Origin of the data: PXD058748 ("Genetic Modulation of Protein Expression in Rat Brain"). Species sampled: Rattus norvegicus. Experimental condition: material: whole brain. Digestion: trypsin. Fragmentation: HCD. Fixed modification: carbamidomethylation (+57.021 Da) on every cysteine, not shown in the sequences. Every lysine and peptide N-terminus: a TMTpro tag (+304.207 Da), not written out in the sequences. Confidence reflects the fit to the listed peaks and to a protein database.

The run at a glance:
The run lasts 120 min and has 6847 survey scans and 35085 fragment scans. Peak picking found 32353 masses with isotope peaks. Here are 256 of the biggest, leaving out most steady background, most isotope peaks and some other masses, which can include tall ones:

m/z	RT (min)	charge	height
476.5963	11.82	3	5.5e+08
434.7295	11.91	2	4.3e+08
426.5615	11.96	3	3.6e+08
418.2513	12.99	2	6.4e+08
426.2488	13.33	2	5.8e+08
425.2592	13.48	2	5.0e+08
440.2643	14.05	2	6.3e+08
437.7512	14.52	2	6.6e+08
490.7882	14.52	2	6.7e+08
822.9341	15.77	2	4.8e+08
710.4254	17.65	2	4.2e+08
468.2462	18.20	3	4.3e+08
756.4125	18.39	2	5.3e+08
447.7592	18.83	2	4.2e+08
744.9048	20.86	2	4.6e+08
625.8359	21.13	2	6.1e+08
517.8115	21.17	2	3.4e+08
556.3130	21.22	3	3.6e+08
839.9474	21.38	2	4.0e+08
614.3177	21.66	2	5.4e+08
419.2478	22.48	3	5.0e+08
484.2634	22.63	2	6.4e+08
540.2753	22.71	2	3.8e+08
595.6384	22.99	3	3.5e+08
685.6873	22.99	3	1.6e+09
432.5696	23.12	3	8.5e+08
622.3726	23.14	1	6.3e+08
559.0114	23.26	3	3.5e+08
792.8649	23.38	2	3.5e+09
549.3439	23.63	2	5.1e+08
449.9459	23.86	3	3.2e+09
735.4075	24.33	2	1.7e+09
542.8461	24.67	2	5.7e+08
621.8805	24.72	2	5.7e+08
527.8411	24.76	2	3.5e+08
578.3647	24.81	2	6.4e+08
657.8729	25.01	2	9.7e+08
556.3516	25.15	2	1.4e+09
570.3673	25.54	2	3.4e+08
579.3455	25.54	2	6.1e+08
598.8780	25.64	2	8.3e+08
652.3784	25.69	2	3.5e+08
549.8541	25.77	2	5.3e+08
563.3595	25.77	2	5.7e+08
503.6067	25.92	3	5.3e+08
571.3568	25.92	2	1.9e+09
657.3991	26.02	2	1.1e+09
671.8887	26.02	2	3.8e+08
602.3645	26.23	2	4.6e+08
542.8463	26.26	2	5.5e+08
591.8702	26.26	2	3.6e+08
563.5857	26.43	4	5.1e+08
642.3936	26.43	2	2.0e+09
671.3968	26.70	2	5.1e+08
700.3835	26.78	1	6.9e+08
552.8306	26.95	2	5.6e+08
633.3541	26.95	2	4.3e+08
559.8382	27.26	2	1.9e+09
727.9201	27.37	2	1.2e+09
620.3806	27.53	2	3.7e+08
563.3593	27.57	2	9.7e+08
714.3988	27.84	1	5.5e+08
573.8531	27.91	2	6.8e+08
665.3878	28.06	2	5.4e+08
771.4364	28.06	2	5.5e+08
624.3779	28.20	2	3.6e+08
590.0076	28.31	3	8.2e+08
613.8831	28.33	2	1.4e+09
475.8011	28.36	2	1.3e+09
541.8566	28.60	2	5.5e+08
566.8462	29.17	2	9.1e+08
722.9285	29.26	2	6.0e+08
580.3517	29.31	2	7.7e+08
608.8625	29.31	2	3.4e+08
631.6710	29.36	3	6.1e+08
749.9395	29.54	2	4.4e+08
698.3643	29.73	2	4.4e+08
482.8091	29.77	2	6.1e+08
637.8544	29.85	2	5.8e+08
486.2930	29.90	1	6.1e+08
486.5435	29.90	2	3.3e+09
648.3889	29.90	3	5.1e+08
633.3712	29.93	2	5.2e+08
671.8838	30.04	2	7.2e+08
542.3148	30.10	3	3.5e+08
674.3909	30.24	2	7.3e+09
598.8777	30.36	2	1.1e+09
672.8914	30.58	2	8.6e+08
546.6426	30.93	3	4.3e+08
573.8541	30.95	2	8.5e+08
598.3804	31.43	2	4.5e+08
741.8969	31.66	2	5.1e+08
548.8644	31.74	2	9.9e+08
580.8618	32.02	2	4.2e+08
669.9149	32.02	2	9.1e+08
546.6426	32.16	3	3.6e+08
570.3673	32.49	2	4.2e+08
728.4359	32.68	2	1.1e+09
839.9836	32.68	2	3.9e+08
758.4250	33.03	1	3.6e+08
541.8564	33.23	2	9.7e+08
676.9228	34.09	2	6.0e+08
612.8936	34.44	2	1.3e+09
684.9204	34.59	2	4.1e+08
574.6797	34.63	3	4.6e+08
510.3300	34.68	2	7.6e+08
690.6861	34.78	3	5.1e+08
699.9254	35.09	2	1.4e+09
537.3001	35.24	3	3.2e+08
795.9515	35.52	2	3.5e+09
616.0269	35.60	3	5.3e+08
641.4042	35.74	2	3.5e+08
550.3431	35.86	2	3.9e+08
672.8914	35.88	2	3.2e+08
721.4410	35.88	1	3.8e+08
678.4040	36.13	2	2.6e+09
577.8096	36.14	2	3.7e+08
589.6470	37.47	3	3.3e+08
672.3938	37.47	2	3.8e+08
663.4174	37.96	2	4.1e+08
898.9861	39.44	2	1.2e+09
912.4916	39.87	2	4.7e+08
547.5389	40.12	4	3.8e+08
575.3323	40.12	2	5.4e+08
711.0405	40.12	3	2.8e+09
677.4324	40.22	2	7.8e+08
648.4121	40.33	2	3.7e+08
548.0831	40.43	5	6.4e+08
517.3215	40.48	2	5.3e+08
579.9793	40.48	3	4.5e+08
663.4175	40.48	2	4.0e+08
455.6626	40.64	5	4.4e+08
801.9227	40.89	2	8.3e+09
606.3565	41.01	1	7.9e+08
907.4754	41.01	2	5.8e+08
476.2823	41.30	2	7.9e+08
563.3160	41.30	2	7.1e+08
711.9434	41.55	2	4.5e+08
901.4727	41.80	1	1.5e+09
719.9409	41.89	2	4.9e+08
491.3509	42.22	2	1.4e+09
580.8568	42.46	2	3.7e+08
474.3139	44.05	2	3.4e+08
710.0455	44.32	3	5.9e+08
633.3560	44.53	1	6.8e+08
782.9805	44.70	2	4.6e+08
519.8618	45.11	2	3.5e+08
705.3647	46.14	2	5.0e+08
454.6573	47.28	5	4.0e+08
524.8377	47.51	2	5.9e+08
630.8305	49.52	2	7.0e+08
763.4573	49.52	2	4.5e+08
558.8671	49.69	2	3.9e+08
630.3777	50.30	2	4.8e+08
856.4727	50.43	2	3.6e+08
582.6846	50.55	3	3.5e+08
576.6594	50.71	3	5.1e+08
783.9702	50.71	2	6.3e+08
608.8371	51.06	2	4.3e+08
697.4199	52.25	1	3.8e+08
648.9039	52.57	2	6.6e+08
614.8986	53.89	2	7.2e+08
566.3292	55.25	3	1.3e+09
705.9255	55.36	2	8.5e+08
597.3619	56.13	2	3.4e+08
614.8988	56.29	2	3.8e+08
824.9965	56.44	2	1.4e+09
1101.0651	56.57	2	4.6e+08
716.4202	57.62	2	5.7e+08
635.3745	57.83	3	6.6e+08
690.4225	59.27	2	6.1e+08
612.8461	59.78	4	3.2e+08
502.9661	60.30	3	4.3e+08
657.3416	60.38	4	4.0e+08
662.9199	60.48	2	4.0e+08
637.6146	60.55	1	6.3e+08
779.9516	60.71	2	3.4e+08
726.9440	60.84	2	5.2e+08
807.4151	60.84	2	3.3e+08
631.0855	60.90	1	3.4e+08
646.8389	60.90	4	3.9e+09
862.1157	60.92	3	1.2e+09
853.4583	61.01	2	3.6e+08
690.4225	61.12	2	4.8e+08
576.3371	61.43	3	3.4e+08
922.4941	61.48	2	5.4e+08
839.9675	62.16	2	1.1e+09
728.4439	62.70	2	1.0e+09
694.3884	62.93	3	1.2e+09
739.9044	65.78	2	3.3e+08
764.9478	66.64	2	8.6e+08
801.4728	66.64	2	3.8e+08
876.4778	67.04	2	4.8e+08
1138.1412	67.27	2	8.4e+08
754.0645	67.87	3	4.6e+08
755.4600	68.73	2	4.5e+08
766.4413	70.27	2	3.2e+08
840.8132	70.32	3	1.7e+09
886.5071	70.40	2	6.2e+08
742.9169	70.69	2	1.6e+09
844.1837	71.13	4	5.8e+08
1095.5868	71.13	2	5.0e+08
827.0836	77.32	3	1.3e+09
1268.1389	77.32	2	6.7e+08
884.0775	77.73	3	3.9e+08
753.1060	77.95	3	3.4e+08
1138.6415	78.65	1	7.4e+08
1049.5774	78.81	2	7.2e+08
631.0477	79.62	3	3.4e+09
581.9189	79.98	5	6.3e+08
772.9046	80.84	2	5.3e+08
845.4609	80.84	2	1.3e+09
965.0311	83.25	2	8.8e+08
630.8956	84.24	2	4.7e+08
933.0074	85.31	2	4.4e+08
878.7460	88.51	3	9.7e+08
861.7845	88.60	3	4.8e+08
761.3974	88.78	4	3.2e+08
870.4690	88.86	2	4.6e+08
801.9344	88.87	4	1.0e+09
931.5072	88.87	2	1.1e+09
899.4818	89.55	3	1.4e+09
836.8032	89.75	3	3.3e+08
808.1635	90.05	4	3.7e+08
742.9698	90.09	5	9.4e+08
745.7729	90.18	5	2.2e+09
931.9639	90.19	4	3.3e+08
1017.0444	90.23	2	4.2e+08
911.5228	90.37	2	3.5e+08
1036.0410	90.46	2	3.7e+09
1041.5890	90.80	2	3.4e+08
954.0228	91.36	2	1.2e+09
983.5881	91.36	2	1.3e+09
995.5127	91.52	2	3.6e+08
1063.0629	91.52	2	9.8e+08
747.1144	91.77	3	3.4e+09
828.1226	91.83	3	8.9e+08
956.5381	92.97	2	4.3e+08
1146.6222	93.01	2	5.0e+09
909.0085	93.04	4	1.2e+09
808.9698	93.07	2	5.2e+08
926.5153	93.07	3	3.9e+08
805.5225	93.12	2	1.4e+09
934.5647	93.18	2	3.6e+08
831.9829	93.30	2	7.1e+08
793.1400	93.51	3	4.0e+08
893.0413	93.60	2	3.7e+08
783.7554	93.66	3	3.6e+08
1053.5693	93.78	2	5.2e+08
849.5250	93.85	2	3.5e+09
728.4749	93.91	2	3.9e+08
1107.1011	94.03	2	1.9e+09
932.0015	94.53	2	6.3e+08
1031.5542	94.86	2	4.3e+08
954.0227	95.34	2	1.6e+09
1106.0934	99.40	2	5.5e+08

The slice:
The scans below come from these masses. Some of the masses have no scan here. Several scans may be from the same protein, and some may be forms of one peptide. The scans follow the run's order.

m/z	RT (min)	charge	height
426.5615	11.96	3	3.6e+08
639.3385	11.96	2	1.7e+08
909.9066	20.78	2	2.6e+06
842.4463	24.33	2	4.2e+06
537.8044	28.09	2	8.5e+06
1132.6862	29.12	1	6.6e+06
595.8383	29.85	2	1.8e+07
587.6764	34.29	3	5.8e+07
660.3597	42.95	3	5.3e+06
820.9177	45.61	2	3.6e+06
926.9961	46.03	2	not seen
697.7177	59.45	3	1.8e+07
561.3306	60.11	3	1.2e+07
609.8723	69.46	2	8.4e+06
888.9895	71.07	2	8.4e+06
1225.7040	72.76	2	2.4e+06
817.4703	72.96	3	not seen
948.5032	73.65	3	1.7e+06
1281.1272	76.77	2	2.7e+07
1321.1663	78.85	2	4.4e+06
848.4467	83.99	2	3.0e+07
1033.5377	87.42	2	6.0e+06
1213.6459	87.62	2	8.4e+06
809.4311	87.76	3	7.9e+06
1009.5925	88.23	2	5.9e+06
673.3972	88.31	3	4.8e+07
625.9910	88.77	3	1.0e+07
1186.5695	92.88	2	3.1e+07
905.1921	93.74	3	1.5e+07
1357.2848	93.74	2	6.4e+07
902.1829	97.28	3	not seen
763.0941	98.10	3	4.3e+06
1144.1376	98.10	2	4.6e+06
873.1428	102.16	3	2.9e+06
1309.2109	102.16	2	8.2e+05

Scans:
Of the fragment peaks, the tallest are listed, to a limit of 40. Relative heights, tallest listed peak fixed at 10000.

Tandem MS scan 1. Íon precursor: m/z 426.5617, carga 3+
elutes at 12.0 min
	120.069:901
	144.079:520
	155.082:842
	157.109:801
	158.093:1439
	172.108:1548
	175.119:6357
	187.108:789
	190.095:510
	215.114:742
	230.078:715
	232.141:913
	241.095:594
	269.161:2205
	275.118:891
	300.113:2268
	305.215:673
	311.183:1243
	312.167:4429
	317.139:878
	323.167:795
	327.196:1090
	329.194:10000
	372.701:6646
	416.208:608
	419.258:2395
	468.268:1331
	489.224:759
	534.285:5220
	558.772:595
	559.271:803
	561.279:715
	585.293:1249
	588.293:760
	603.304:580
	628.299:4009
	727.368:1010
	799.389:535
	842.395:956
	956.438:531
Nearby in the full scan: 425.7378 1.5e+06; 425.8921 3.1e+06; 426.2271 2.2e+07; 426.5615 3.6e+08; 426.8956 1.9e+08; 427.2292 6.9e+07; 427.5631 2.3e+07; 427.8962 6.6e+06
Likeliest peptide: NDVCRPGR
Assignment confidence: 0.99
From: Sodium/potassium-transporting ATPase subunit beta-2 (Atp1b2, P13638)
Matched peaks: y1 175.119; y2 232.141; y3 329.194; y5(2+) 323.167; y6(2+) 372.701; b1 419.258; b2 534.285; y1-18 157.109; y1-17 158.093; y2-17 215.114; y3-18 311.183; y3-17 312.167; y4-17 468.268; y5-17 628.299; y6-17 727.368; y7-17 842.395; int PG 155.082; int CR 317.139; int VCR 416.208; intact tag 305.215

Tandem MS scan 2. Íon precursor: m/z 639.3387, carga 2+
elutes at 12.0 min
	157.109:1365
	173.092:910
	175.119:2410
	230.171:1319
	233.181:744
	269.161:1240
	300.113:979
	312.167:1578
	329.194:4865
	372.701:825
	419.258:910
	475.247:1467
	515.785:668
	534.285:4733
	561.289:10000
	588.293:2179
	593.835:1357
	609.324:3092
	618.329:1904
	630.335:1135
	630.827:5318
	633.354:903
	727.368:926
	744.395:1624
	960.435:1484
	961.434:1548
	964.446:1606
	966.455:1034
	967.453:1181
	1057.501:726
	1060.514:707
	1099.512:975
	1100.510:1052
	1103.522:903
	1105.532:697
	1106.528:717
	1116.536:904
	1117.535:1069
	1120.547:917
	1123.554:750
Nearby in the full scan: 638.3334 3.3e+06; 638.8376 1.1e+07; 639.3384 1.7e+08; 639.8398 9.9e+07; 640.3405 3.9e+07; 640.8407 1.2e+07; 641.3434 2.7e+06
Same neutral mass as scan 1, at another charge and at about the same time. Shared peaks include scan 1's b1, b2, y1, y3 and y6(2+).
Likeliest peptide: NDVCRPGR
Assignment confidence: 0.98
From: Sodium/potassium-transporting ATPase subunit beta-2 (Atp1b2, P13638)
Matched peaks: y1 175.119; y3 329.194; y6 744.395; y6(2+) 372.701; b1 419.258; b2 534.285; b3 633.354; b5(2+) 475.247; y1-18 157.109; y3-17 312.167; y6-17 727.368; p-18(2+) 630.335; p-17(2+) 630.827

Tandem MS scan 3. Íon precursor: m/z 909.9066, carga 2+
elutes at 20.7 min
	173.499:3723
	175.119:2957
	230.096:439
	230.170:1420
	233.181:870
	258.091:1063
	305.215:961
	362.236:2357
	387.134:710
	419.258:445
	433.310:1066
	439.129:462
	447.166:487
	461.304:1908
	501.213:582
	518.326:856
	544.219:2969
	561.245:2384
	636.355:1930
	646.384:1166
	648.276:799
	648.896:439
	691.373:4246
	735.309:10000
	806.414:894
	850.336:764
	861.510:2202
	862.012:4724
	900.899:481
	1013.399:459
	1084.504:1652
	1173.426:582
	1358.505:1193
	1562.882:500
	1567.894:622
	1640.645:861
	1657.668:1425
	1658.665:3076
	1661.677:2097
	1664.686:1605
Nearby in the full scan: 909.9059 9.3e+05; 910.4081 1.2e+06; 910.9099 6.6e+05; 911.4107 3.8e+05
Likeliest peptide: GVGQCYDSSPCER
Assignment confidence: 0.99
From: Heparan sulfate proteoglycan 2 (Hspg2, F1LTJ5)
Matched peaks: y1 175.119; y4 561.245; y5 648.276; y6 735.309; y7 850.336; y8 1013.399; y9 1173.426; y11 1358.505; b1 362.236; b2 461.304; b3 518.326; b4 646.384; b5 806.414; b7 1084.504; y3-17 447.166; y4-17 544.219; a2 433.310; p-18(2+) 900.899; int PC-28 230.096; int PC 258.091; int PCE 387.134; int CYD 439.129; intact tag 305.215

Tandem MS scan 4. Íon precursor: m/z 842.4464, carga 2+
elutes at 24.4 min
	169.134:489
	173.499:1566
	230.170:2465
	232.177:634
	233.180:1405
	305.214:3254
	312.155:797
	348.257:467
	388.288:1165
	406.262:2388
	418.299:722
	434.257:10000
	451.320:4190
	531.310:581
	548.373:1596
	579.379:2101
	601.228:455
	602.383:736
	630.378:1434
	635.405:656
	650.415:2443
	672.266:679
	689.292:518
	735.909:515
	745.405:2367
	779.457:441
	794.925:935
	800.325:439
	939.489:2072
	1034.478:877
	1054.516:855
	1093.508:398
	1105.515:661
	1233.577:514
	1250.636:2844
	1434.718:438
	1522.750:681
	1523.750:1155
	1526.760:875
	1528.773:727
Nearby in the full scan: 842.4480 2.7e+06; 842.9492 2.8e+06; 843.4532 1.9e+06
Likeliest peptide: EPVDCEAQK
Assignment confidence: 0.99
From: Calsyntenin-3 (Clstn3, Q8R553)
Matched peaks: y1 451.320; y2 579.379; y3 650.415; y4 779.457; y5 939.489; y6 1054.516; y8 1250.636; b1 434.257; b2 531.310; b3 630.378; b4 745.405; b6 1034.478; b7 1105.515; b8 1233.577; a1 406.262; a3 602.383; int PVD 312.155; int PVDCE 601.228; int PVDCEA 672.266; intact tag 305.214

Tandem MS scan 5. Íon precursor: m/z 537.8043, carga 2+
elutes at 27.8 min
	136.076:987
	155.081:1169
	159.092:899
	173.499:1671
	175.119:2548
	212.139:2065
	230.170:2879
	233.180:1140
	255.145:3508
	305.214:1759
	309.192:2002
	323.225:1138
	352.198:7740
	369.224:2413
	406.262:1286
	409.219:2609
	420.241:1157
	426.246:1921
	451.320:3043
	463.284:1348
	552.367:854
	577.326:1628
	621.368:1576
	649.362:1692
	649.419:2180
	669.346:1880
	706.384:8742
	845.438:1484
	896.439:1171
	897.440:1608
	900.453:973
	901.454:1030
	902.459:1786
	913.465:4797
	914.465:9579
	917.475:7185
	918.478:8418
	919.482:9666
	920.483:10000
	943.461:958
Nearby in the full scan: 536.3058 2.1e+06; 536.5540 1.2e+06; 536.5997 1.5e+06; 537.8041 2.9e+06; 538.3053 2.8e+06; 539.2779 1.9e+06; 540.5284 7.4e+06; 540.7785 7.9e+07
Likeliest peptide: TGWGPPR
Assignment confidence: 0.98
From: Branched-chain-amino-acid aminotransferase, mitochondrial (Bcat2, O35854)
Matched peaks: y1 175.119; y3 369.224; y4 426.246; y6 669.346; b1 406.262; b2 463.284; b3 649.362; b4 706.384; y2-17 255.145; y3-17 352.198; y4-17 409.219; a3 621.368; imm(W) 159.092; intact tag 305.214

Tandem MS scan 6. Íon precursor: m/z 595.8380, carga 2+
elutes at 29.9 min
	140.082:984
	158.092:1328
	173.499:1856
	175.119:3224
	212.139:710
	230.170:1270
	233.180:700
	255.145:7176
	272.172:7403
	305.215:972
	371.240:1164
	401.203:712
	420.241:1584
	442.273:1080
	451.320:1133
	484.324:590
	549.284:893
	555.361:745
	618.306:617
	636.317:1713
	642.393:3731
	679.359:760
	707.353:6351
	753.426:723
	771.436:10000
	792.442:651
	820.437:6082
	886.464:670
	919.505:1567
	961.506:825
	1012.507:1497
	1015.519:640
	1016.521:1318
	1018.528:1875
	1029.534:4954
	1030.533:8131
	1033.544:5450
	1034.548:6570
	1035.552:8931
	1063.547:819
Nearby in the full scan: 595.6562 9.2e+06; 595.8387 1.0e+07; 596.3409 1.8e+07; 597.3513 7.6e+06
Likeliest peptide: DESALVPR
Assignment confidence: 0.99
From: Disks large-associated protein 1 (Dlgap1, P97836)
Matched peaks: y1 175.119; y2 272.172; y3 371.240; y4 484.324; y5 555.361; y6 642.393; y7 771.436; b1 420.241; b2 549.284; b3 636.317; b4 707.353; b5 820.437; b6 919.505; y1-17 158.092; y2-17 255.145; y7-18 753.426; b3-18 618.306; a4 679.359; a5 792.442; int ESAL 401.203; intact tag 305.215

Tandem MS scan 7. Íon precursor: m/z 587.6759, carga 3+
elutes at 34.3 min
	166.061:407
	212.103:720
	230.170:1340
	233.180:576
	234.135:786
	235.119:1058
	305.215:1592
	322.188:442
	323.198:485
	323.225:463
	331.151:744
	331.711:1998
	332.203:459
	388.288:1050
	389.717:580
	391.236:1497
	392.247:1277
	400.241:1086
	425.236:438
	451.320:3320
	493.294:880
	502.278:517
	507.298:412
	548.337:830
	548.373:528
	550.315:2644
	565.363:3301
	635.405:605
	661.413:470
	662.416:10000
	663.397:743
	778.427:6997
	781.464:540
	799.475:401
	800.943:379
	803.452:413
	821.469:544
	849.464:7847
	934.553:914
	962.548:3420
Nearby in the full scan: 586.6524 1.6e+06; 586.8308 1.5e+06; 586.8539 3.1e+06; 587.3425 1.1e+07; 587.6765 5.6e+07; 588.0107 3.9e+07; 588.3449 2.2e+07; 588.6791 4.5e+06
Likeliest peptide: STGIDAIHPNK
Assignment confidence: 0.99
From: Complement factor H (Cfh, Q91YB6)
Matched peaks: y1 451.320; y2 565.363; y3 662.416; y3(2+) 331.711; y4 799.475; y4(2+) 400.241; b1 392.247; b2 493.294; b3 550.315; b4 663.397; b5 778.427; b6 849.464; b7 962.548; y2-17 548.337; y3-17(2+) 323.198; y4-18 781.464; a4 635.405; a6 821.469; a7 934.553; int PN 212.103; int HP 235.119; int AIH 322.188; intact tag 305.215

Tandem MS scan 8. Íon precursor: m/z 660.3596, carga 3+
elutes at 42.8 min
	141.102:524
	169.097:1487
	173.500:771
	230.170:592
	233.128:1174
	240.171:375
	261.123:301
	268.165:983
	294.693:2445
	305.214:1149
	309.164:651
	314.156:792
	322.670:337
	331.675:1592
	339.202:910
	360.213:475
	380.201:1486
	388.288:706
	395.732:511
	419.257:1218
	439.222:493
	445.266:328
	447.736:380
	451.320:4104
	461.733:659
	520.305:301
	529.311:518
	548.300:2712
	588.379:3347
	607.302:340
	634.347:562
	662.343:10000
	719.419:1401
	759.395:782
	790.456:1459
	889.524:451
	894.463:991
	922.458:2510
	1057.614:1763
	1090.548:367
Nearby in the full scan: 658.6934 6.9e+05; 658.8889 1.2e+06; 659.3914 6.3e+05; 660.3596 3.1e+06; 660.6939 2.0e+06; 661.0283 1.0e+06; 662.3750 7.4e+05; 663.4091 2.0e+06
Likeliest peptide: NENPYPAVAMHK
Assignment confidence: 0.99
From: SET binding factor 1 (Sbf1, M0RAP5)
Matched peaks: y1 451.320; y2 588.379; y2(2+) 294.693; y3 719.419; y3(2+) 360.213; y4 790.456; y4(2+) 395.732; y5 889.524; y5(2+) 445.266; y7 1057.614; y7(2+) 529.311; b1 419.257; b2 548.300; b3 662.343; b4 759.395; b5 922.458; b7 1090.548; a2 520.305; a3 634.347; a5 894.463; int PA-28 141.102; int PA 169.097; int PY-28 233.128; int PY 261.123; int PAV 268.165; int PAVA 339.202; int PAVAMH 607.302; intact tag 305.214

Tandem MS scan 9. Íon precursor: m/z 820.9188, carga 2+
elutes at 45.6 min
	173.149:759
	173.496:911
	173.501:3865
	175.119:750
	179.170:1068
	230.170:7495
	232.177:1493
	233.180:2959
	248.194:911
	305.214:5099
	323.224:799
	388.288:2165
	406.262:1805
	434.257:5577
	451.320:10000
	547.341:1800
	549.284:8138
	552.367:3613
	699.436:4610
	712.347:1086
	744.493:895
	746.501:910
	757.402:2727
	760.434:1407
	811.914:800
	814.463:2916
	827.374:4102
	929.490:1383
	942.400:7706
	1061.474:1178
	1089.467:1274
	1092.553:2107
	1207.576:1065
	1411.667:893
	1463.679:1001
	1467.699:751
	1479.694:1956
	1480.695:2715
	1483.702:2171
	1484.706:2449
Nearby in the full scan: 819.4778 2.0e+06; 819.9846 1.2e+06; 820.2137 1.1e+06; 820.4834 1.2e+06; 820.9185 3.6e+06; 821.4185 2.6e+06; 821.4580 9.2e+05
Likeliest peptide: EDYDDFTK
Assignment confidence: 0.99
From: Zinc finger CCCH-type containing 4 (Zc3h4, A0A8I6G746)
Matched peaks: y1 451.320; y2 552.367; y3 699.436; y4 814.463; y5 929.490; y6 1092.553; y7 1207.576; b1 434.257; b2 549.284; b3 712.347; b4 827.374; b5 942.400; b6 1089.467; a1 406.262; a6 1061.474; p-18(2+) 811.914; intact tag 305.214

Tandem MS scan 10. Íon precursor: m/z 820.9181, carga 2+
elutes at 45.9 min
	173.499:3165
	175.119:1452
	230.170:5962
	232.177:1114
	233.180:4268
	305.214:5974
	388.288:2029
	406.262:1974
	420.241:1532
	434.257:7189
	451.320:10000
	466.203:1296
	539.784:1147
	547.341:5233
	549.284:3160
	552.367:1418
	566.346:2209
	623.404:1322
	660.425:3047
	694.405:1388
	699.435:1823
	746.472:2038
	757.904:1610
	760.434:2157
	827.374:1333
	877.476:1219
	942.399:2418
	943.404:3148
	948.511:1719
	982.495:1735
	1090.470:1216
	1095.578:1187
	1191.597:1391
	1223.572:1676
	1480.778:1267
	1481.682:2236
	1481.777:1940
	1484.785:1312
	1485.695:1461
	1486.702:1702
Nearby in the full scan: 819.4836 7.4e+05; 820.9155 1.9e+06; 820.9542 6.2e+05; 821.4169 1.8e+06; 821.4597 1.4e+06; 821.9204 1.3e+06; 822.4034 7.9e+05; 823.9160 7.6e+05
The same precursor as scan 9 and at about the same time. Recurring here: that scan's b1, b2, b4, b5, y1, y2 and y3.
Likeliest peptide: EDYDDFTK
Assignment confidence: 0.99
From: Zinc finger CCCH-type containing 4 (Zc3h4, A0A8I6G746)
Matched peaks: y1 451.320; y2 552.367; y3 699.435; b1 434.257; b2 549.284; b4 827.374; b5 942.399; a1 406.262; intact tag 305.214

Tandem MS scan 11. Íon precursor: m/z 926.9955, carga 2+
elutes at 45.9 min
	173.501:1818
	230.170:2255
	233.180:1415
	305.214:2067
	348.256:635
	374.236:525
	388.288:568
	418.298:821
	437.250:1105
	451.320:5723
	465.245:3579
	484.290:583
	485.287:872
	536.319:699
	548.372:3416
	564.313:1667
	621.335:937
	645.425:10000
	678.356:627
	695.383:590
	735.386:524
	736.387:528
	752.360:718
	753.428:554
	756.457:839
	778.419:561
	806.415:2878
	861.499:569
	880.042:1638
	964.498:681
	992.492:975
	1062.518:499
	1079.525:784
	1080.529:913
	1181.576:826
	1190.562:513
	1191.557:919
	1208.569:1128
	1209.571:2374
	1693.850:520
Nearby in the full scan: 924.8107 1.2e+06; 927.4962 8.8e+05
Likeliest peptide: CVGGQWSEPPK
Assignment confidence: 0.99
From: Complement factor H (Cfh, Q91YB6)
Matched peaks: y1 451.320; y2 548.372; y3 645.425; y5 861.499; b1 465.245; b2 564.313; b3 621.335; b4 678.356; b5 806.415; b6 992.492; b7 1079.525; b8 1208.569; y4-18 756.457; b8-18 1190.562; a1 437.250; a2 536.319; a5 778.419; a6 964.498; intact tag 305.214; b7 13C 1080.529

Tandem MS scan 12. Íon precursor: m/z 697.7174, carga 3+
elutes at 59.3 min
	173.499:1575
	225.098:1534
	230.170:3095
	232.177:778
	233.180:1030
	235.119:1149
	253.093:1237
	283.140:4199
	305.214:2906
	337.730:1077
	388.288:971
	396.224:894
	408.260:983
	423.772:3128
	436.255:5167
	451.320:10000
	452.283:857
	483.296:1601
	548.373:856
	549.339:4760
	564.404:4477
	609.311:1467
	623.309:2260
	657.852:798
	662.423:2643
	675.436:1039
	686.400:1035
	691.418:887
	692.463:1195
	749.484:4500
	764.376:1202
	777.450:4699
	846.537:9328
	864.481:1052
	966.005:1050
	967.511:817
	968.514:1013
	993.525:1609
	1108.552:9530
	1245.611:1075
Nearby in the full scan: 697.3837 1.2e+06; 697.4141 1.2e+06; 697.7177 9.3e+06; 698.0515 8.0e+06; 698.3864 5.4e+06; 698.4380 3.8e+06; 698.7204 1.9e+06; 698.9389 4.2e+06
Likeliest peptide: MLLDSEDHPGQLK
Assignment confidence: 0.99
From: Pyrroline-5-carboxylate reductase 2 (Pycr2, Q6AY23)
Matched peaks: y1 451.320; y2 564.404; y3 692.463; y4 749.484; y5 846.537; y5(2+) 423.772; y9(2+) 657.852; b1 436.255; b2 549.339; b3 662.423; b4 777.450; b5 864.481; b6 993.525; b7 1108.552; b8 1245.611; b8(2+) 623.309; b11(2+) 764.376; y3-17 675.436; a1 408.260; int DH-28 225.098; int HP 235.119; int DH 253.093; int PGQ 283.140; int PGQL 396.224; intact tag 305.214

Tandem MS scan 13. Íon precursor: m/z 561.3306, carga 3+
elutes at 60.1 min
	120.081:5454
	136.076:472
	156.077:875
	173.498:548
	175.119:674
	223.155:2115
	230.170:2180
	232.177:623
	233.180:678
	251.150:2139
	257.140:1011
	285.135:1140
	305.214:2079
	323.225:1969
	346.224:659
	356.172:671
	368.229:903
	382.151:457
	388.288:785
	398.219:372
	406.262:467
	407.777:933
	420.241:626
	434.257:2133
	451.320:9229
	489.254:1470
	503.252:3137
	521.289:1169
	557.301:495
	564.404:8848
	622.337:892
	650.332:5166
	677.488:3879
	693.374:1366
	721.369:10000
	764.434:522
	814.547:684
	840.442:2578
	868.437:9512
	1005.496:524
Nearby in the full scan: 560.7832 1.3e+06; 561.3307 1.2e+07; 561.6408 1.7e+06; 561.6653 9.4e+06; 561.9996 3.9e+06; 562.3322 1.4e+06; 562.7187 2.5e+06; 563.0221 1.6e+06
Likeliest peptide: ESEAFHLIK
Assignment confidence: 0.99
From: Golgin subfamily A member 1 (Golga1, A6JEW1)
Matched peaks: y1 451.320; y2 564.404; y3 677.488; y4 814.547; y4(2+) 407.777; b1 434.257; b2 521.289; b3 650.332; b4 721.369; b5 868.437; b6 1005.496; b6(2+) 503.252; a1 406.262; a3 622.337; a4 693.374; a5 840.442; int HL-28 223.155; int HL 251.150; int FH-28 257.140; int FH 285.135; int AFH 356.172; int FHL 398.219; imm(F) 120.081; intact tag 305.214

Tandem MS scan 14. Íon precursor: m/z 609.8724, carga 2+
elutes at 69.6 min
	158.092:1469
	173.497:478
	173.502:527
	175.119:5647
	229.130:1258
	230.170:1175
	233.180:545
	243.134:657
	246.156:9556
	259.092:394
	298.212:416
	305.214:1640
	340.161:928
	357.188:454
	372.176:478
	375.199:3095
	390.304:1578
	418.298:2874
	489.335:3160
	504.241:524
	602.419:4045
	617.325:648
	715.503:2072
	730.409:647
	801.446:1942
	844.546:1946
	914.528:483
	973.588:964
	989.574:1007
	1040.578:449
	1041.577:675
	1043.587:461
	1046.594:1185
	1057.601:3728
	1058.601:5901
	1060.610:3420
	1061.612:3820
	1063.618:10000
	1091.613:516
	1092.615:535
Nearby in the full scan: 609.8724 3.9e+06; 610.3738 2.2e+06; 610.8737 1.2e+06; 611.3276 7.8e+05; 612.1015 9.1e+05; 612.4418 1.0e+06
Likeliest peptide: IALLEEAR
Assignment confidence: 0.50
Next best: LALLEEAR 0.50
The I/L forms fit the peaks equally well.
From: Ezrin (Ezr, P31977)
Matched peaks (first sequence): y1 175.119; y2 246.156; y3 375.199; y4 504.241; y5 617.325; y6 730.409; y7 801.446; b1 418.298; b2 489.335; b3 602.419; b4 715.503; b5 844.546; b6 973.588; y1-17 158.092; y2-17 229.130; y3-18 357.188; a1 390.304; int LE 243.134; int EE 259.092; int ALL 298.212; int LEE 372.176; intact tag 305.214

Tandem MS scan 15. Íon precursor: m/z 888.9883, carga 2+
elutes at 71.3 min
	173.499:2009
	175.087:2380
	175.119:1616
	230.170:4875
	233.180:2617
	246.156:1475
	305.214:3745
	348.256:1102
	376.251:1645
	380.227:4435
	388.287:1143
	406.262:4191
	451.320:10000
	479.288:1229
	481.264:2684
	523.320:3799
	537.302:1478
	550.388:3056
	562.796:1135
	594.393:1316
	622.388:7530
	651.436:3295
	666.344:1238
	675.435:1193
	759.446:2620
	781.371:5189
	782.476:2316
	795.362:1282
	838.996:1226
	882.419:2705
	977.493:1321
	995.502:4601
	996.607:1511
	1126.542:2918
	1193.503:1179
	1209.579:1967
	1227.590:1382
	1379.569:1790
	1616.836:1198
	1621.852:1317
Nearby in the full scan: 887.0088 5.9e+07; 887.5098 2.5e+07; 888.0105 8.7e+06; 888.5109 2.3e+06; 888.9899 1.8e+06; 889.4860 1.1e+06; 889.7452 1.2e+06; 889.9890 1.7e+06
Likeliest peptide: TMEDTLMTVK
Assignment confidence: 0.99
From: Arfaptin-2 (Arfip2, Q6AY65)
Matched peaks: y1 451.320; y2 550.388; y3 651.436; y4 782.476; y6 996.607; b1 406.262; b2 537.302; b3 666.344; b4 781.371; b5 882.419; b6 995.502; b7 1126.542; b8 1227.590; b6-18 977.493; b8-18 1209.579; intact tag 305.214

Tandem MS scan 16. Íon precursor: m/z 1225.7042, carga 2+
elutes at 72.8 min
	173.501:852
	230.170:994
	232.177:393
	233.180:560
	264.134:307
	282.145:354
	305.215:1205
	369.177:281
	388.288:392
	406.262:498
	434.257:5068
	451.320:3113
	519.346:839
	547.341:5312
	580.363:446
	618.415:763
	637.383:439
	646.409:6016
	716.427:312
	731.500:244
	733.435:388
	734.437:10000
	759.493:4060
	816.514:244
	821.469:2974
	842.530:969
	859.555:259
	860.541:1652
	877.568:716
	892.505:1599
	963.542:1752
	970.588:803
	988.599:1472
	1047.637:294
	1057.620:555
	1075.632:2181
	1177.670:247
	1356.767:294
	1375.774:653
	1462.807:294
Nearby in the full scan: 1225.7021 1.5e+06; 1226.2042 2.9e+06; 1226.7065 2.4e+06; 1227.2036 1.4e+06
Likeliest peptide: EIVLTQSPTTIAASPGEK
Assignment confidence: 0.99
From: Ig-like domain-containing protein (A0ABK0LTR0)
Matched peaks: y1 451.320; y2 580.363; y3 637.383; y4 734.437; y5 821.469; y6 892.505; y7 963.542; y9 1177.670; y11 1375.774; y12 1462.807; b1 434.257; b2 547.341; b3 646.409; b4 759.493; b5 860.541; b6 988.599; b7 1075.632; y4-18 716.427; b5-18 842.530; b6-18 970.588; b7-18 1057.620; b10-18 1356.767; a1 406.262; a2 519.346; a3 618.415; a4 731.500; a7 1047.637; intact tag 305.215

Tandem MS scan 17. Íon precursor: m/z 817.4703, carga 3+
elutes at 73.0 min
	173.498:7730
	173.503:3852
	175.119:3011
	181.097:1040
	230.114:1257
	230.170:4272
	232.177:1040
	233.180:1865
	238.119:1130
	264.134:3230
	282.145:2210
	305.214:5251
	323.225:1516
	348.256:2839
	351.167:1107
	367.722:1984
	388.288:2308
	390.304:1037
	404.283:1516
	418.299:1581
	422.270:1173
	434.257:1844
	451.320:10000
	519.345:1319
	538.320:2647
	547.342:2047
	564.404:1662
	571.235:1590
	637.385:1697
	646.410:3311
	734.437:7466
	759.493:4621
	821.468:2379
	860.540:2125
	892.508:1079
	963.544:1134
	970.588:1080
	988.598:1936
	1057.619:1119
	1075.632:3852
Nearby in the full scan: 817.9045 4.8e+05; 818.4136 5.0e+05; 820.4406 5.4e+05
The same neutral mass as scan 16, in a different charge state and at about the same time. The peaks in common include that scan's b6, b7, y1, y3, y4, y5, y6 and y7.
Likeliest peptide: EIVLTQSPTTIAASPGEK
Assignment confidence: 0.99
From: Ig-like domain-containing protein (A0ABK0LTR0)
Matched peaks: y1 451.320; y3 637.385; y4 734.437; y4(2+) 367.722; y5 821.468; y6 892.508; y7 963.544; b1 434.257; b2 547.342; b3 646.410; b4 759.493; b5 860.540; b6 988.598; b7 1075.632; b6-18 970.588; b7-18 1057.619; a2 519.345; int TQ 230.114; intact tag 305.214

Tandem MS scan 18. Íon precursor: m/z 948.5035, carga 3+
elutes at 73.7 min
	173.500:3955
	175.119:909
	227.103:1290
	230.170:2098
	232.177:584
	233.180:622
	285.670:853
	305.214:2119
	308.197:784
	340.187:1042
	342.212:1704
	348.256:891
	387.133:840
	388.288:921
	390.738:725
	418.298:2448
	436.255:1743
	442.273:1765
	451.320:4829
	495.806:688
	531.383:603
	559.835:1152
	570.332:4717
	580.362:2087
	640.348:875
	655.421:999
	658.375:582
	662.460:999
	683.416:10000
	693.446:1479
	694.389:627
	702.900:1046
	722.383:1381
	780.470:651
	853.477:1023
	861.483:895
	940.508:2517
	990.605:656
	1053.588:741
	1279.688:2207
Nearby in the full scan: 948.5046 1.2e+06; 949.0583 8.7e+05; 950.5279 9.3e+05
Likeliest peptide: HQLPPLQTNACPELSCLEK
Assignment confidence: 0.99
From: Protein HEXIM1 (Hexim1, Q5M9G1)
Matched peaks: y1 451.320; y2 580.362; y3 693.446; y4 853.477; y5 940.508; y6 1053.588; y8 1279.688; y8(2+) 640.348; b1 442.273; b2 570.332; b2(2+) 285.670; b3 683.416; b3(2+) 342.212; b4 780.470; b4(2+) 390.738; b6 990.605; b6(2+) 495.806; b7(2+) 559.835; b10(2+) 702.900; b9-18(2+) 658.375; b10-17(2+) 694.389; a3 655.421; int PE 227.103; int LPP 308.197; int PEL 340.187; int CPE 387.133; int QLPP 436.255; intact tag 305.214

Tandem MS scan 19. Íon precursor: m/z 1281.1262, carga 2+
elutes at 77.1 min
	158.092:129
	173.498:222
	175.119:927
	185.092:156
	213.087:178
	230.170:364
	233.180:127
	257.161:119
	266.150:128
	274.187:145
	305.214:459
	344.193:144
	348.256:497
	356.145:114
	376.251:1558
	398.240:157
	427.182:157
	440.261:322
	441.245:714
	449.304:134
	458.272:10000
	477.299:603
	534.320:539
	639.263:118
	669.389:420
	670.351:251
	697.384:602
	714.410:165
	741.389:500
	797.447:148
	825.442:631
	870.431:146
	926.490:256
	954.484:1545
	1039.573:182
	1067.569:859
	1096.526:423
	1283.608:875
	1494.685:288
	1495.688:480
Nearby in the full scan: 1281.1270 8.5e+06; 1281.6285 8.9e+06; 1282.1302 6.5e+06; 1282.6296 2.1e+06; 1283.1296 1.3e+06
Likeliest peptide: ATGYQELPDWPEEAPDPSVR
Assignment confidence: 0.99
From: AP-3 complex subunit beta (Ap3b2, A0ABK0LE23)
Matched peaks: y1 175.119; y2 274.187; y4 458.272; y6 670.351; y7 741.389; y8 870.431; y10 1096.526; y13 1494.685; b1 376.251; b2 477.299; b3 534.320; b4 697.384; b5 825.442; b6 954.484; b7 1067.569; y1-17 158.092; y2-17 257.161; y3-17 344.193; y4-18 440.261; y4-17 441.245; a1 348.256; a2 449.304; a4 669.389; a5 797.447; a6 926.490; a7 1039.573; int PS 185.092; int PD 213.087; int PEE 356.145; int PEEA 427.182; int PEEAPD 639.263; intact tag 305.214; y13 13C 1495.688

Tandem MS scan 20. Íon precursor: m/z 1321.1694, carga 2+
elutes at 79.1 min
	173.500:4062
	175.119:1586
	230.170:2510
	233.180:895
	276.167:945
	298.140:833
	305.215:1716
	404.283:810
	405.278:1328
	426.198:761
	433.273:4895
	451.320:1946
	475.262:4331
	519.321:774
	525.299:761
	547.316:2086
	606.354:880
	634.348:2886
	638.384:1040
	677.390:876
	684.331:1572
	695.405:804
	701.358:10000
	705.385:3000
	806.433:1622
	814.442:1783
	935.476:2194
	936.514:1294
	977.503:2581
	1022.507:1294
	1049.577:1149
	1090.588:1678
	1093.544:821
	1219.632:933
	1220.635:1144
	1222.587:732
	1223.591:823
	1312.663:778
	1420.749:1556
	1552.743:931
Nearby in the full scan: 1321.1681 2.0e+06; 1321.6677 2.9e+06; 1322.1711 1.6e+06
Likeliest peptide: QNSATESAESIEIYIPEAQTR
Assignment confidence: 0.99
From: Disks large-associated protein 1 (Dlgap1, P97836)
Matched peaks: y1 175.119; y2 276.167; y4 475.262; y6 701.358; y7 814.442; y8 977.503; y9 1090.588; y10 1219.632; b1 433.273; b2 547.316; b3 634.348; b4 705.385; b5 806.433; b6 935.476; b7 1022.507; b8 1093.544; b9 1222.587; y6-17 684.331; a1 405.278; a2 519.321; a3 606.354; a4 677.390; p-17(2+) 1312.663; int PEA 298.140; int PEAQ 426.198; intact tag 305.215; y10 13C 1220.635; b9 13C 1223.591

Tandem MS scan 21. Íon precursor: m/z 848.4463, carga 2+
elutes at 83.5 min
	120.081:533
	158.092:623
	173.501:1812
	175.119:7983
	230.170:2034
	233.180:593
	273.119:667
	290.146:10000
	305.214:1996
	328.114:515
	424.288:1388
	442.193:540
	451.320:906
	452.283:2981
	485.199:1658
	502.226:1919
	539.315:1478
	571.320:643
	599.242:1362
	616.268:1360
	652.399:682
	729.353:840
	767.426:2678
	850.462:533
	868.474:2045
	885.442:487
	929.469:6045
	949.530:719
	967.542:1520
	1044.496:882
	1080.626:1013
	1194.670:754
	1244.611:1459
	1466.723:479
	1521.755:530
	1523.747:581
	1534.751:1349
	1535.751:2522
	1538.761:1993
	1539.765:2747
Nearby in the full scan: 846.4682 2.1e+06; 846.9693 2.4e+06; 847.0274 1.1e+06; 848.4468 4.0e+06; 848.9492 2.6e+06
Likeliest peptide: FSLDTVINPDDR
Assignment confidence: 0.99
From: Iron-sulfur cluster assembly 2 homolog, mitochondrial (Isca2, A0A8I5ZSL2)
Matched peaks: y1 175.119; y2 290.146; y4 502.226; y5 616.268; y6 729.353; y8 929.469; y9 1044.496; y11 1244.611; b1 452.283; b2 539.315; b3 652.399; b4 767.426; b5 868.474; b6 967.542; b7 1080.626; b8 1194.670; y1-17 158.092; y2-17 273.119; y4-17 485.199; y5-17 599.242; b5-18 850.462; b6-18 949.530; a1 424.288; int PDD 328.114; imm(F) 120.081; intact tag 305.214

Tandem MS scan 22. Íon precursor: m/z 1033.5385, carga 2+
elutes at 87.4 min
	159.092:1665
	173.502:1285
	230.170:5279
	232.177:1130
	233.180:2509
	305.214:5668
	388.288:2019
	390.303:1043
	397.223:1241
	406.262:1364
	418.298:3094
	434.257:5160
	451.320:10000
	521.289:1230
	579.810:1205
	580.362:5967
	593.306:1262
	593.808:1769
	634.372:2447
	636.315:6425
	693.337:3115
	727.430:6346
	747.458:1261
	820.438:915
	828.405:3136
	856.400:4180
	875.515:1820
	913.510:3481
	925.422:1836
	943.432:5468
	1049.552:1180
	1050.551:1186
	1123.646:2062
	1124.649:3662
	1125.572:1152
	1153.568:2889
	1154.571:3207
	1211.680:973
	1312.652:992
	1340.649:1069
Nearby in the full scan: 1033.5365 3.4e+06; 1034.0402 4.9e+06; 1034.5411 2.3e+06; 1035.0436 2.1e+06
Likeliest peptide: ESDGYSPLWFEK
Assignment confidence: 0.99
From: Oxysterol-binding protein (Osbp2, D3ZHG4)
Matched peaks: y1 451.320; y2 580.362; y3 727.430; y4 913.510; y6 1123.646; b1 434.257; b2 521.289; b3 636.315; b4 693.337; b5 856.400; b6 943.432; b8 1153.568; b6-18 925.422; a1 406.262; a5 828.405; a8 1125.572; int PLW 397.223; imm(W) 159.092; intact tag 305.214; b8 13C 1154.571

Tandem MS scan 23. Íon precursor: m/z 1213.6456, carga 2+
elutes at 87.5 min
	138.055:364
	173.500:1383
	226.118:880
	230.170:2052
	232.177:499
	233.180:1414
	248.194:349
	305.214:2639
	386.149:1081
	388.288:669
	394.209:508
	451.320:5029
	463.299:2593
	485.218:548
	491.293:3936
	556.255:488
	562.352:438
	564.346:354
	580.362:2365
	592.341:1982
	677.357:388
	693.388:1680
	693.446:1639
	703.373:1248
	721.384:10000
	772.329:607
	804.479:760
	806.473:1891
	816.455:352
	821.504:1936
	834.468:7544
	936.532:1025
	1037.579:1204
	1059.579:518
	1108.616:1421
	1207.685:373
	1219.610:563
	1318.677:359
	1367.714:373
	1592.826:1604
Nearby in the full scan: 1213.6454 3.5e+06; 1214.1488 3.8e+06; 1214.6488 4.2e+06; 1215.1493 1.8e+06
Likeliest peptide: WTELPQCVATDQLEK
Assignment confidence: 0.99
From: Complement factor H (Cfh, Q91YB6)
Matched peaks: y1 451.320; y2 580.362; y3 693.446; y4 821.504; y5 936.532; y6 1037.579; y7 1108.616; y8 1207.685; y9 1367.714; y11 1592.826; b1 491.293; b2 592.341; b3 721.384; b4 834.468; b6 1059.579; b7 1219.610; b8 1318.677; y2-18 562.352; y4-17 804.479; b3-18 703.373; b4-18 816.455; a1 463.299; a2 564.346; a3 693.388; a4 806.473; int PQ 226.118; int PQC 386.149; int PQCV 485.218; int PQCVA 556.255; intact tag 305.214

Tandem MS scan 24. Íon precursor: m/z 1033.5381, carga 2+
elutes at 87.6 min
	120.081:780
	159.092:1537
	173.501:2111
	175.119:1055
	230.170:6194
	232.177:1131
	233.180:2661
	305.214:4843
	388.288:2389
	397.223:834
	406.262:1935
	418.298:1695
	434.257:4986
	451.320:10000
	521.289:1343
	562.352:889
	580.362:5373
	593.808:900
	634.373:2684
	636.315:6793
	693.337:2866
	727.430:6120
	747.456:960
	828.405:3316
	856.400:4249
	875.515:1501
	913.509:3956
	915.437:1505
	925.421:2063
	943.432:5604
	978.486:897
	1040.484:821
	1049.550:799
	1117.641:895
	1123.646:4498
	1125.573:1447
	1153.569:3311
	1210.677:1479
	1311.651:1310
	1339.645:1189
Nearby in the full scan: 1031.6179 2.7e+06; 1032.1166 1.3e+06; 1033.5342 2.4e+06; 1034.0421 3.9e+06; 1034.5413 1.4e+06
The same precursor as scan 22 and at about the same time. The peaks in common include scan 22's b5, b6, b8, y1, y2, y3, y4 and y6.
Likeliest peptide: ESDGYSPLWFEK
Assignment confidence: 0.99
From: Oxysterol-binding protein (Osbp2, D3ZHG4)
Matched peaks: y1 451.320; y2 580.362; y3 727.430; y4 913.509; y6 1123.646; y7 1210.677; b1 434.257; b2 521.289; b3 636.315; b4 693.337; b5 856.400; b6 943.432; b7 1040.484; b8 1153.569; b9 1339.645; y2-18 562.352; b6-18 925.421; a1 406.262; a5 828.405; a6 915.437; a8 1125.573; a9 1311.651; int PLW 397.223; imm(F) 120.081; imm(W) 159.092; intact tag 305.214

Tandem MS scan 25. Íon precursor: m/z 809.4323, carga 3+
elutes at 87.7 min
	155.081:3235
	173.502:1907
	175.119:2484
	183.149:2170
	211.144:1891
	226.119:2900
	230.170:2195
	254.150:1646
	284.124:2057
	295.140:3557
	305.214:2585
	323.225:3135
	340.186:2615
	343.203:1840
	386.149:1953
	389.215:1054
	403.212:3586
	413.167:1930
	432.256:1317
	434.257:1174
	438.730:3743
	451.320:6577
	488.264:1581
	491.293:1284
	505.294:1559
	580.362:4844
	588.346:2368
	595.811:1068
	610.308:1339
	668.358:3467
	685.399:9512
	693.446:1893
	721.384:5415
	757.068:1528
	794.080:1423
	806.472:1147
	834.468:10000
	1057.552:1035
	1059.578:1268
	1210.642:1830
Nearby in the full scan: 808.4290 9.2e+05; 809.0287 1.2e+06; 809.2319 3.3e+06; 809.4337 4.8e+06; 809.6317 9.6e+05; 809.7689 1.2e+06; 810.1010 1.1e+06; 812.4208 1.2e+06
Same neutral mass as scan 23, at another charge and at about the same time. Shared peaks include that scan's b1, b3, b4, b6, y1, y2 and y3.
Likeliest peptide: WTELPQCVATDQLEK
Assignment confidence: 0.99
From: Complement factor H (Cfh, Q91YB6)
Matched peaks: y1 451.320; y2 580.362; y3 693.446; b1 491.293; b3 721.384; b4 834.468; b6 1059.578; a4 806.472; int ELP 340.186; int PQC 386.149; intact tag 305.214

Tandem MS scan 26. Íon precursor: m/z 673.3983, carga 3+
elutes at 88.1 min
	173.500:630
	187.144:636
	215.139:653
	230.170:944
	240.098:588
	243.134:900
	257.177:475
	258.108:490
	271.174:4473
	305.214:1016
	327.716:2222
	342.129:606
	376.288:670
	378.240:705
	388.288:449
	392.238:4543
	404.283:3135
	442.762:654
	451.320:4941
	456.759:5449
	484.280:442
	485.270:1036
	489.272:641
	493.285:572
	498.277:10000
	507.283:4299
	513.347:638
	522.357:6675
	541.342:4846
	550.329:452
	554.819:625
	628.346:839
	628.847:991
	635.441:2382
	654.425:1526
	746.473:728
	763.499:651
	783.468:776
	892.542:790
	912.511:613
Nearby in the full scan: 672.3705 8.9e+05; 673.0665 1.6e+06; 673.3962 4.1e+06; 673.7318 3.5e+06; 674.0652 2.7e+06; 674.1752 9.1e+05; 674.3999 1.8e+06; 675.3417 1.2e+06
Likeliest peptide: VHLEETIEQLAK
Assignment confidence: 0.99
From: Oxysterol-binding protein (Osbp2, D3ZHG4)
Matched peaks: y1 451.320; y2 522.357; y3 635.441; y4 763.499; y5 892.542; y10(3+) 493.285; b1 404.283; b2 541.342; b2(2+) 271.174; b3 654.425; b3(2+) 327.716; b4 783.468; b4(2+) 392.238; b5 912.511; b5(2+) 456.759; b6(2+) 507.283; b8(2+) 628.346; y4-17 746.473; b6-18(2+) 498.277; b7-18(2+) 554.819; a1 376.288; a2 513.347; int TI-28 187.144; int TI 215.139; int EQ-18 240.098; int LE 243.134; int EQ 258.108; int IEQL 484.280; intact tag 305.214; b8(2+) 13C 628.847

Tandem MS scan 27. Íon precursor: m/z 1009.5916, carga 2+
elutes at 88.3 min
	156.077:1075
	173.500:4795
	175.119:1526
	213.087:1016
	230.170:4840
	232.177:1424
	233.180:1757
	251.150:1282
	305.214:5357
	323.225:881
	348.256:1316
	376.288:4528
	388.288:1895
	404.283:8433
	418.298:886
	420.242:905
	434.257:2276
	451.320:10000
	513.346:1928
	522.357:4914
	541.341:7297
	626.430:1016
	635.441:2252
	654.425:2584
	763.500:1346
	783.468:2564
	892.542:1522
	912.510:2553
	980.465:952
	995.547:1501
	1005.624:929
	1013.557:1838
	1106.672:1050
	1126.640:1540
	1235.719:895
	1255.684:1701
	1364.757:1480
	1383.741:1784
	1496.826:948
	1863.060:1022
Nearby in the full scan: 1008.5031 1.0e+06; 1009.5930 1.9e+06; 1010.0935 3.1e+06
Same neutral mass as scan 26, at another charge and at about the same time. Shared peaks include scan 26's b3, b4, b5, y1, y2, y3, y4 and y5.
Likeliest peptide: VHLEETIEQLAK
Assignment confidence: 0.99
From: Oxysterol-binding protein (Osbp2, D3ZHG4)
Matched peaks: y1 451.320; y2 522.357; y3 635.441; y4 763.500; y5 892.542; y6 1005.624; y7 1106.672; y8 1235.719; y9 1364.757; b1 404.283; b2 541.341; b3 654.425; b4 783.468; b5 912.510; b6 1013.557; b7 1126.640; b8 1255.684; b9 1383.741; b10 1496.826; b6-18 995.547; a1 376.288; a2 513.346; a3 626.430; int HL 251.150; intact tag 305.214

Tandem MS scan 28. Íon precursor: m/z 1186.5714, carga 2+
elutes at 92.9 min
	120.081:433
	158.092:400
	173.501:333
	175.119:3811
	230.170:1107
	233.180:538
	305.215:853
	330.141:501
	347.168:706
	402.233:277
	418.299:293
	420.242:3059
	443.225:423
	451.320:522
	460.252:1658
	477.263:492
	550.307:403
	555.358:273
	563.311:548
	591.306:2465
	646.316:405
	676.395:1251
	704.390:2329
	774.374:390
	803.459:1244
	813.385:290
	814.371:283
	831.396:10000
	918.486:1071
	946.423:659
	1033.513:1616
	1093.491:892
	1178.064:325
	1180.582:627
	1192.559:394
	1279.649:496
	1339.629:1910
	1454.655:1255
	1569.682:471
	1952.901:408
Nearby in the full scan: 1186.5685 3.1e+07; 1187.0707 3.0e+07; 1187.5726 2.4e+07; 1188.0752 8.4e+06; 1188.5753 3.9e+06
Likeliest peptide: DGNLVDDFVFDGGAGEIGDR
Assignment confidence: 0.99
From: L-2-hydroxyglutarate dehydrogenase, mitochondrial (L2hgdh, D3ZVS2)
Matched peaks: y1 175.119; y3 347.168; y4 460.252; y6 646.316; y8 774.374; y9 831.396; y10 946.423; y11 1093.491; y12 1192.559; y13 1339.629; y14 1454.655; y15 1569.682; y19 1952.901; b1 420.242; b2 477.263; b3 591.306; b4 704.390; b5 803.459; b6 918.486; b7 1033.513; b8 1180.582; b9 1279.649; y1-17 158.092; y3-17 330.141; y4-17 443.225; y9-18 813.385; y9-17 814.371; a3 563.311; a4 676.395; p-17(2+) 1178.064; imm(F) 120.081; intact tag 305.215

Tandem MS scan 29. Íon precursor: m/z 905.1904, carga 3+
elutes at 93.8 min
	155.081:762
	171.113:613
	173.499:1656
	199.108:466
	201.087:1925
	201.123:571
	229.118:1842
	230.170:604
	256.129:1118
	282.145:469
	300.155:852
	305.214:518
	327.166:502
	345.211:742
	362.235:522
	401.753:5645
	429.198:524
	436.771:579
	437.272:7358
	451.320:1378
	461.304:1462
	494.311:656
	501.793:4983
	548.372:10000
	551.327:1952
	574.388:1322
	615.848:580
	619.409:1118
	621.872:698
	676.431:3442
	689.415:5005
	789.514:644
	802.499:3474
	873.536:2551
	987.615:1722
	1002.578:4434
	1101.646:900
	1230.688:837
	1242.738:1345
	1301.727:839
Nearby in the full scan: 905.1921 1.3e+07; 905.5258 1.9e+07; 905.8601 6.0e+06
Likeliest peptide: GVIDLAEVEAVAPGTPTIGAPK
Assignment confidence: 0.99
From: SET binding factor 1 (Sbf1, M0RAP5)
Matched peaks: y1 451.320; y2 548.372; y3 619.409; y4 676.431; y5 789.514; y7 987.615; y7(2+) 494.311; y10 1242.738; y10(2+) 621.872; b1 362.235; b2 461.304; b3 574.388; b4 689.415; b5 802.499; b6 873.536; b7 1002.578; b8 1101.646; b9 1230.688; b10 1301.727; y6-17(2+) 437.272; int PG 155.081; int AV 171.113; int TP 199.108; int AE 201.087; int ID-28 201.123; int ID 229.118; int PGT 256.129; int DLA 300.155; int APGT 327.166; int DLAE 429.198; intact tag 305.214

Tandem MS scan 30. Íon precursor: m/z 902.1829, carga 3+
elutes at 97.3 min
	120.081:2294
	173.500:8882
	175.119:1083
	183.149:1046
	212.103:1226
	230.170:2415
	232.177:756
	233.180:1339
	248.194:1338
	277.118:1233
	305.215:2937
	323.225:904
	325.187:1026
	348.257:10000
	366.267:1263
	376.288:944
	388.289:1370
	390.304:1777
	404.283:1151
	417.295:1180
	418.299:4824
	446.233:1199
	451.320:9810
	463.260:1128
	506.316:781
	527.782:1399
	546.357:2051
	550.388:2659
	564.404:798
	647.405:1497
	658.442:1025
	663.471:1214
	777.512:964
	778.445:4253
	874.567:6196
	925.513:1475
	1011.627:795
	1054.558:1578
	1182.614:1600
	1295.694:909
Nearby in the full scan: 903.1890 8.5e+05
Likeliest peptide: IQTMFEQLALVDHPNIVK
Assignment confidence: 0.99
From: Nuclear receptor binding protein 2 (Nrbp2, D3ZA69)
Matched peaks: y1 451.320; y2 550.388; y3 663.471; y4 777.512; y5 874.567; y6 1011.627; y6(2+) 506.316; b1 418.299; b2 546.357; b3 647.405; b4 778.445; b5 925.513; b6 1054.558; b7 1182.614; b8 1295.694; a1 390.304; int PN 212.103; int FE 277.118; int PNI 325.187; imm(F) 120.081; intact tag 305.215

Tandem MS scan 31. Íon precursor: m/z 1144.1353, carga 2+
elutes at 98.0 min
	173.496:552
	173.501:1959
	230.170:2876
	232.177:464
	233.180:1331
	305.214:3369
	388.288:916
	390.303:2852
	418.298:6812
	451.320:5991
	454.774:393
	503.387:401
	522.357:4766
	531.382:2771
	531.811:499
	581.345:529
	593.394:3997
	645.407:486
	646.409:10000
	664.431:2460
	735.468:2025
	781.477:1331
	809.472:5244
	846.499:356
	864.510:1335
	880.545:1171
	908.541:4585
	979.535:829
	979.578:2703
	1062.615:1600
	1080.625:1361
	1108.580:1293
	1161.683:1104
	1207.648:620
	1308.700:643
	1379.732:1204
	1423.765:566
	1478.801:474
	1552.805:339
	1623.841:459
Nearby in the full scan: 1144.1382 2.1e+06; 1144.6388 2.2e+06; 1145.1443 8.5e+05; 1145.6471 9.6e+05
Likeliest peptide: LLDYVATVEDEAAAAK
Assignment confidence: 0.99
From: Dual E2 ubiquitin-conjugating enzyme/E3 ubiquitin-protein ligase BIRC6 (Birc6, A0A0G2JZ53)
Matched peaks: y1 451.320; y2 522.357; y3 593.394; y4 664.431; y5 735.468; y6 864.510; y7 979.535; y8 1108.580; y9 1207.648; y10 1308.700; y11 1379.732; y12 1478.801; b1 418.298; b2 531.382; b3 646.409; b4 809.472; b5 908.541; b6 979.578; b7 1080.625; b10 1423.765; b11 1552.805; b12 1623.841; y6-18 846.499; b7-18 1062.615; b8-18 1161.683; a1 390.303; a2 503.387; a4 781.477; a5 880.545; intact tag 305.214

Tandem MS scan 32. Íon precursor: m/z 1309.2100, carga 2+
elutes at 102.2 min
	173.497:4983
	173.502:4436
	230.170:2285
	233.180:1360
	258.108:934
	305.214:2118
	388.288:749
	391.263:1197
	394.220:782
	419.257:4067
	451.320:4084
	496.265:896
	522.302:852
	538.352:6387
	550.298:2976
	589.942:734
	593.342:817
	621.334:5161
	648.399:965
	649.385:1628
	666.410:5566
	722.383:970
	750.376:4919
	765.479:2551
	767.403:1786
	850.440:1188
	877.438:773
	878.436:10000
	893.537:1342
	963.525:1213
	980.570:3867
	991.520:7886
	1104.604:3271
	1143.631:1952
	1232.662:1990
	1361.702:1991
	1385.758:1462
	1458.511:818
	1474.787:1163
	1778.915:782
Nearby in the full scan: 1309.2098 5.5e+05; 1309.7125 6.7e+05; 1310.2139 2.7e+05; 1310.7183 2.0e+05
Likeliest peptide: NMAEQIIQEIYSQVQSK
Assignment confidence: 0.99
From: Transketolase (Tkt, P50137)
Matched peaks: y1 451.320; y2 538.352; y3 666.410; y4 765.479; y5 893.537; y6 980.570; y7 1143.631; y9 1385.758; b1 419.257; b2 550.298; b3 621.334; b4 750.376; b5 878.436; b6 991.520; b7 1104.604; b8 1232.662; b9 1361.702; b10 1474.787; y3-18 648.399; y3-17 649.385; a1 391.263; a2 522.302; a3 593.342; a4 722.383; a5 850.440; a6 963.525; int EQ 258.108; intact tag 305.214

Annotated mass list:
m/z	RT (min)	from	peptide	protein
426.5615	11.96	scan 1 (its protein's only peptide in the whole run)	NDVCRPGR	Atp1b2 (rests on one peptide)
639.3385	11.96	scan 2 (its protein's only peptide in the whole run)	NDVCRPGR	Atp1b2 (rests on one peptide)
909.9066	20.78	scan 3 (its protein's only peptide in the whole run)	GVGQCYDSSPCER	Hspg2 (rests on one peptide)
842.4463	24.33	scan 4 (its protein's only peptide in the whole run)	EPVDCEAQK	Clstn3 (rests on one peptide)
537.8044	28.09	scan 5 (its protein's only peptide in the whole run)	TGWGPPR	Bcat2 (rests on one peptide)
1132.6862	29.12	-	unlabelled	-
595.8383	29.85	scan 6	DESALVPR	Dlgap1
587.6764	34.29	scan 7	STGIDAIHPNK	Cfh
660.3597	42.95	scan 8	NENPYPAVAMHK	Sbf1
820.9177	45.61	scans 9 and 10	EDYDDFTK	Zc3h4
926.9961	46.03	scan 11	CVGGQWSEPPK	Cfh
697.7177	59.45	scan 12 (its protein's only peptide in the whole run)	MLLDSEDHPGQLK	Pycr2 (rests on one peptide)
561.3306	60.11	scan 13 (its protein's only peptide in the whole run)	ESEAFHLIK	Golga1 (rests on one peptide)
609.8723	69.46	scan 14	IALLEEAR (I or L uncertain)	Ezr
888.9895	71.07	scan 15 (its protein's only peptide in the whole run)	TMEDTLMTVK	Arfip2 (rests on one peptide)
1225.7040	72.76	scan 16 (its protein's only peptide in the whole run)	EIVLTQSPTTIAASPGEK	Ig-like domain-containing protein (A0ABK0LTR0) (rests on one peptide)
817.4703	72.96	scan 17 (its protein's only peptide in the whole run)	EIVLTQSPTTIAASPGEK	Ig-like domain-containing protein (A0ABK0LTR0) (rests on one peptide)
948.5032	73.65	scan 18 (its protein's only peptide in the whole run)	HQLPPLQTNACPELSCLEK	Hexim1 (rests on one peptide)
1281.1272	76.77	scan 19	ATGYQELPDWPEEAPDPSVR	Ap3b2
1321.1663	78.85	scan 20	QNSATESAESIEIYIPEAQTR	Dlgap1
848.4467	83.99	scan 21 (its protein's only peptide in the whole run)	FSLDTVINPDDR	Isca2 (rests on one peptide)
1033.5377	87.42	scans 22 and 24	ESDGYSPLWFEK	Osbp2
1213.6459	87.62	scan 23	WTELPQCVATDQLEK	Cfh
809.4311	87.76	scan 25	WTELPQCVATDQLEK	Cfh
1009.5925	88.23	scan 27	VHLEETIEQLAK	Osbp2
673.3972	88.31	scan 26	VHLEETIEQLAK	Osbp2
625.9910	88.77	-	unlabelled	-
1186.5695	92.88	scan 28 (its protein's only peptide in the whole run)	DGNLVDDFVFDGGAGEIGDR	L2hgdh (rests on one peptide)
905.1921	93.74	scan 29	GVIDLAEVEAVAPGTPTIGAPK	Sbf1
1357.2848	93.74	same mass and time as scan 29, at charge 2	GVIDLAEVEAVAPGTPTIGAPK	Sbf1
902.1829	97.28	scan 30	IQTMFEQLALVDHPNIVK	Nrbp2
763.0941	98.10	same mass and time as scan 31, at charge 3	LLDYVATVEDEAAAAK	Birc6
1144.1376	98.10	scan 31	LLDYVATVEDEAAAAK	Birc6
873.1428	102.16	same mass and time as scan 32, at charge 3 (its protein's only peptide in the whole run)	NMAEQIIQEIYSQVQSK	Tkt (rests on one peptide)
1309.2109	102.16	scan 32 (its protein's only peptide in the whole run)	NMAEQIIQEIYSQVQSK	Tkt (rests on one peptide)

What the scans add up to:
- Scans 6 and 20: 2 peptides of Disks large-associated protein 1 (Dlgap1, P97836). These scans cover residues 83-90 and 971-991 of its 992 residues.
- Scans 7, 11, 23 and 25: 3 peptides of Complement factor H (Cfh, Q91YB6). These scans cover residues 737-751, 757-767 and 979-989 of its 1236 residues.
- Scans 8 and 29: 2 peptides of SET binding factor 1 (Sbf1, M0RAP5). These scans cover residues 477-488 and 1831-1852 of its 1893 residues.
- Scans 22, 24, 26 and 27: 2 peptides of Oxysterol-binding protein (Osbp2, D3ZHG4). These scans cover residues 383-394 and 903-914 of its 947 residues.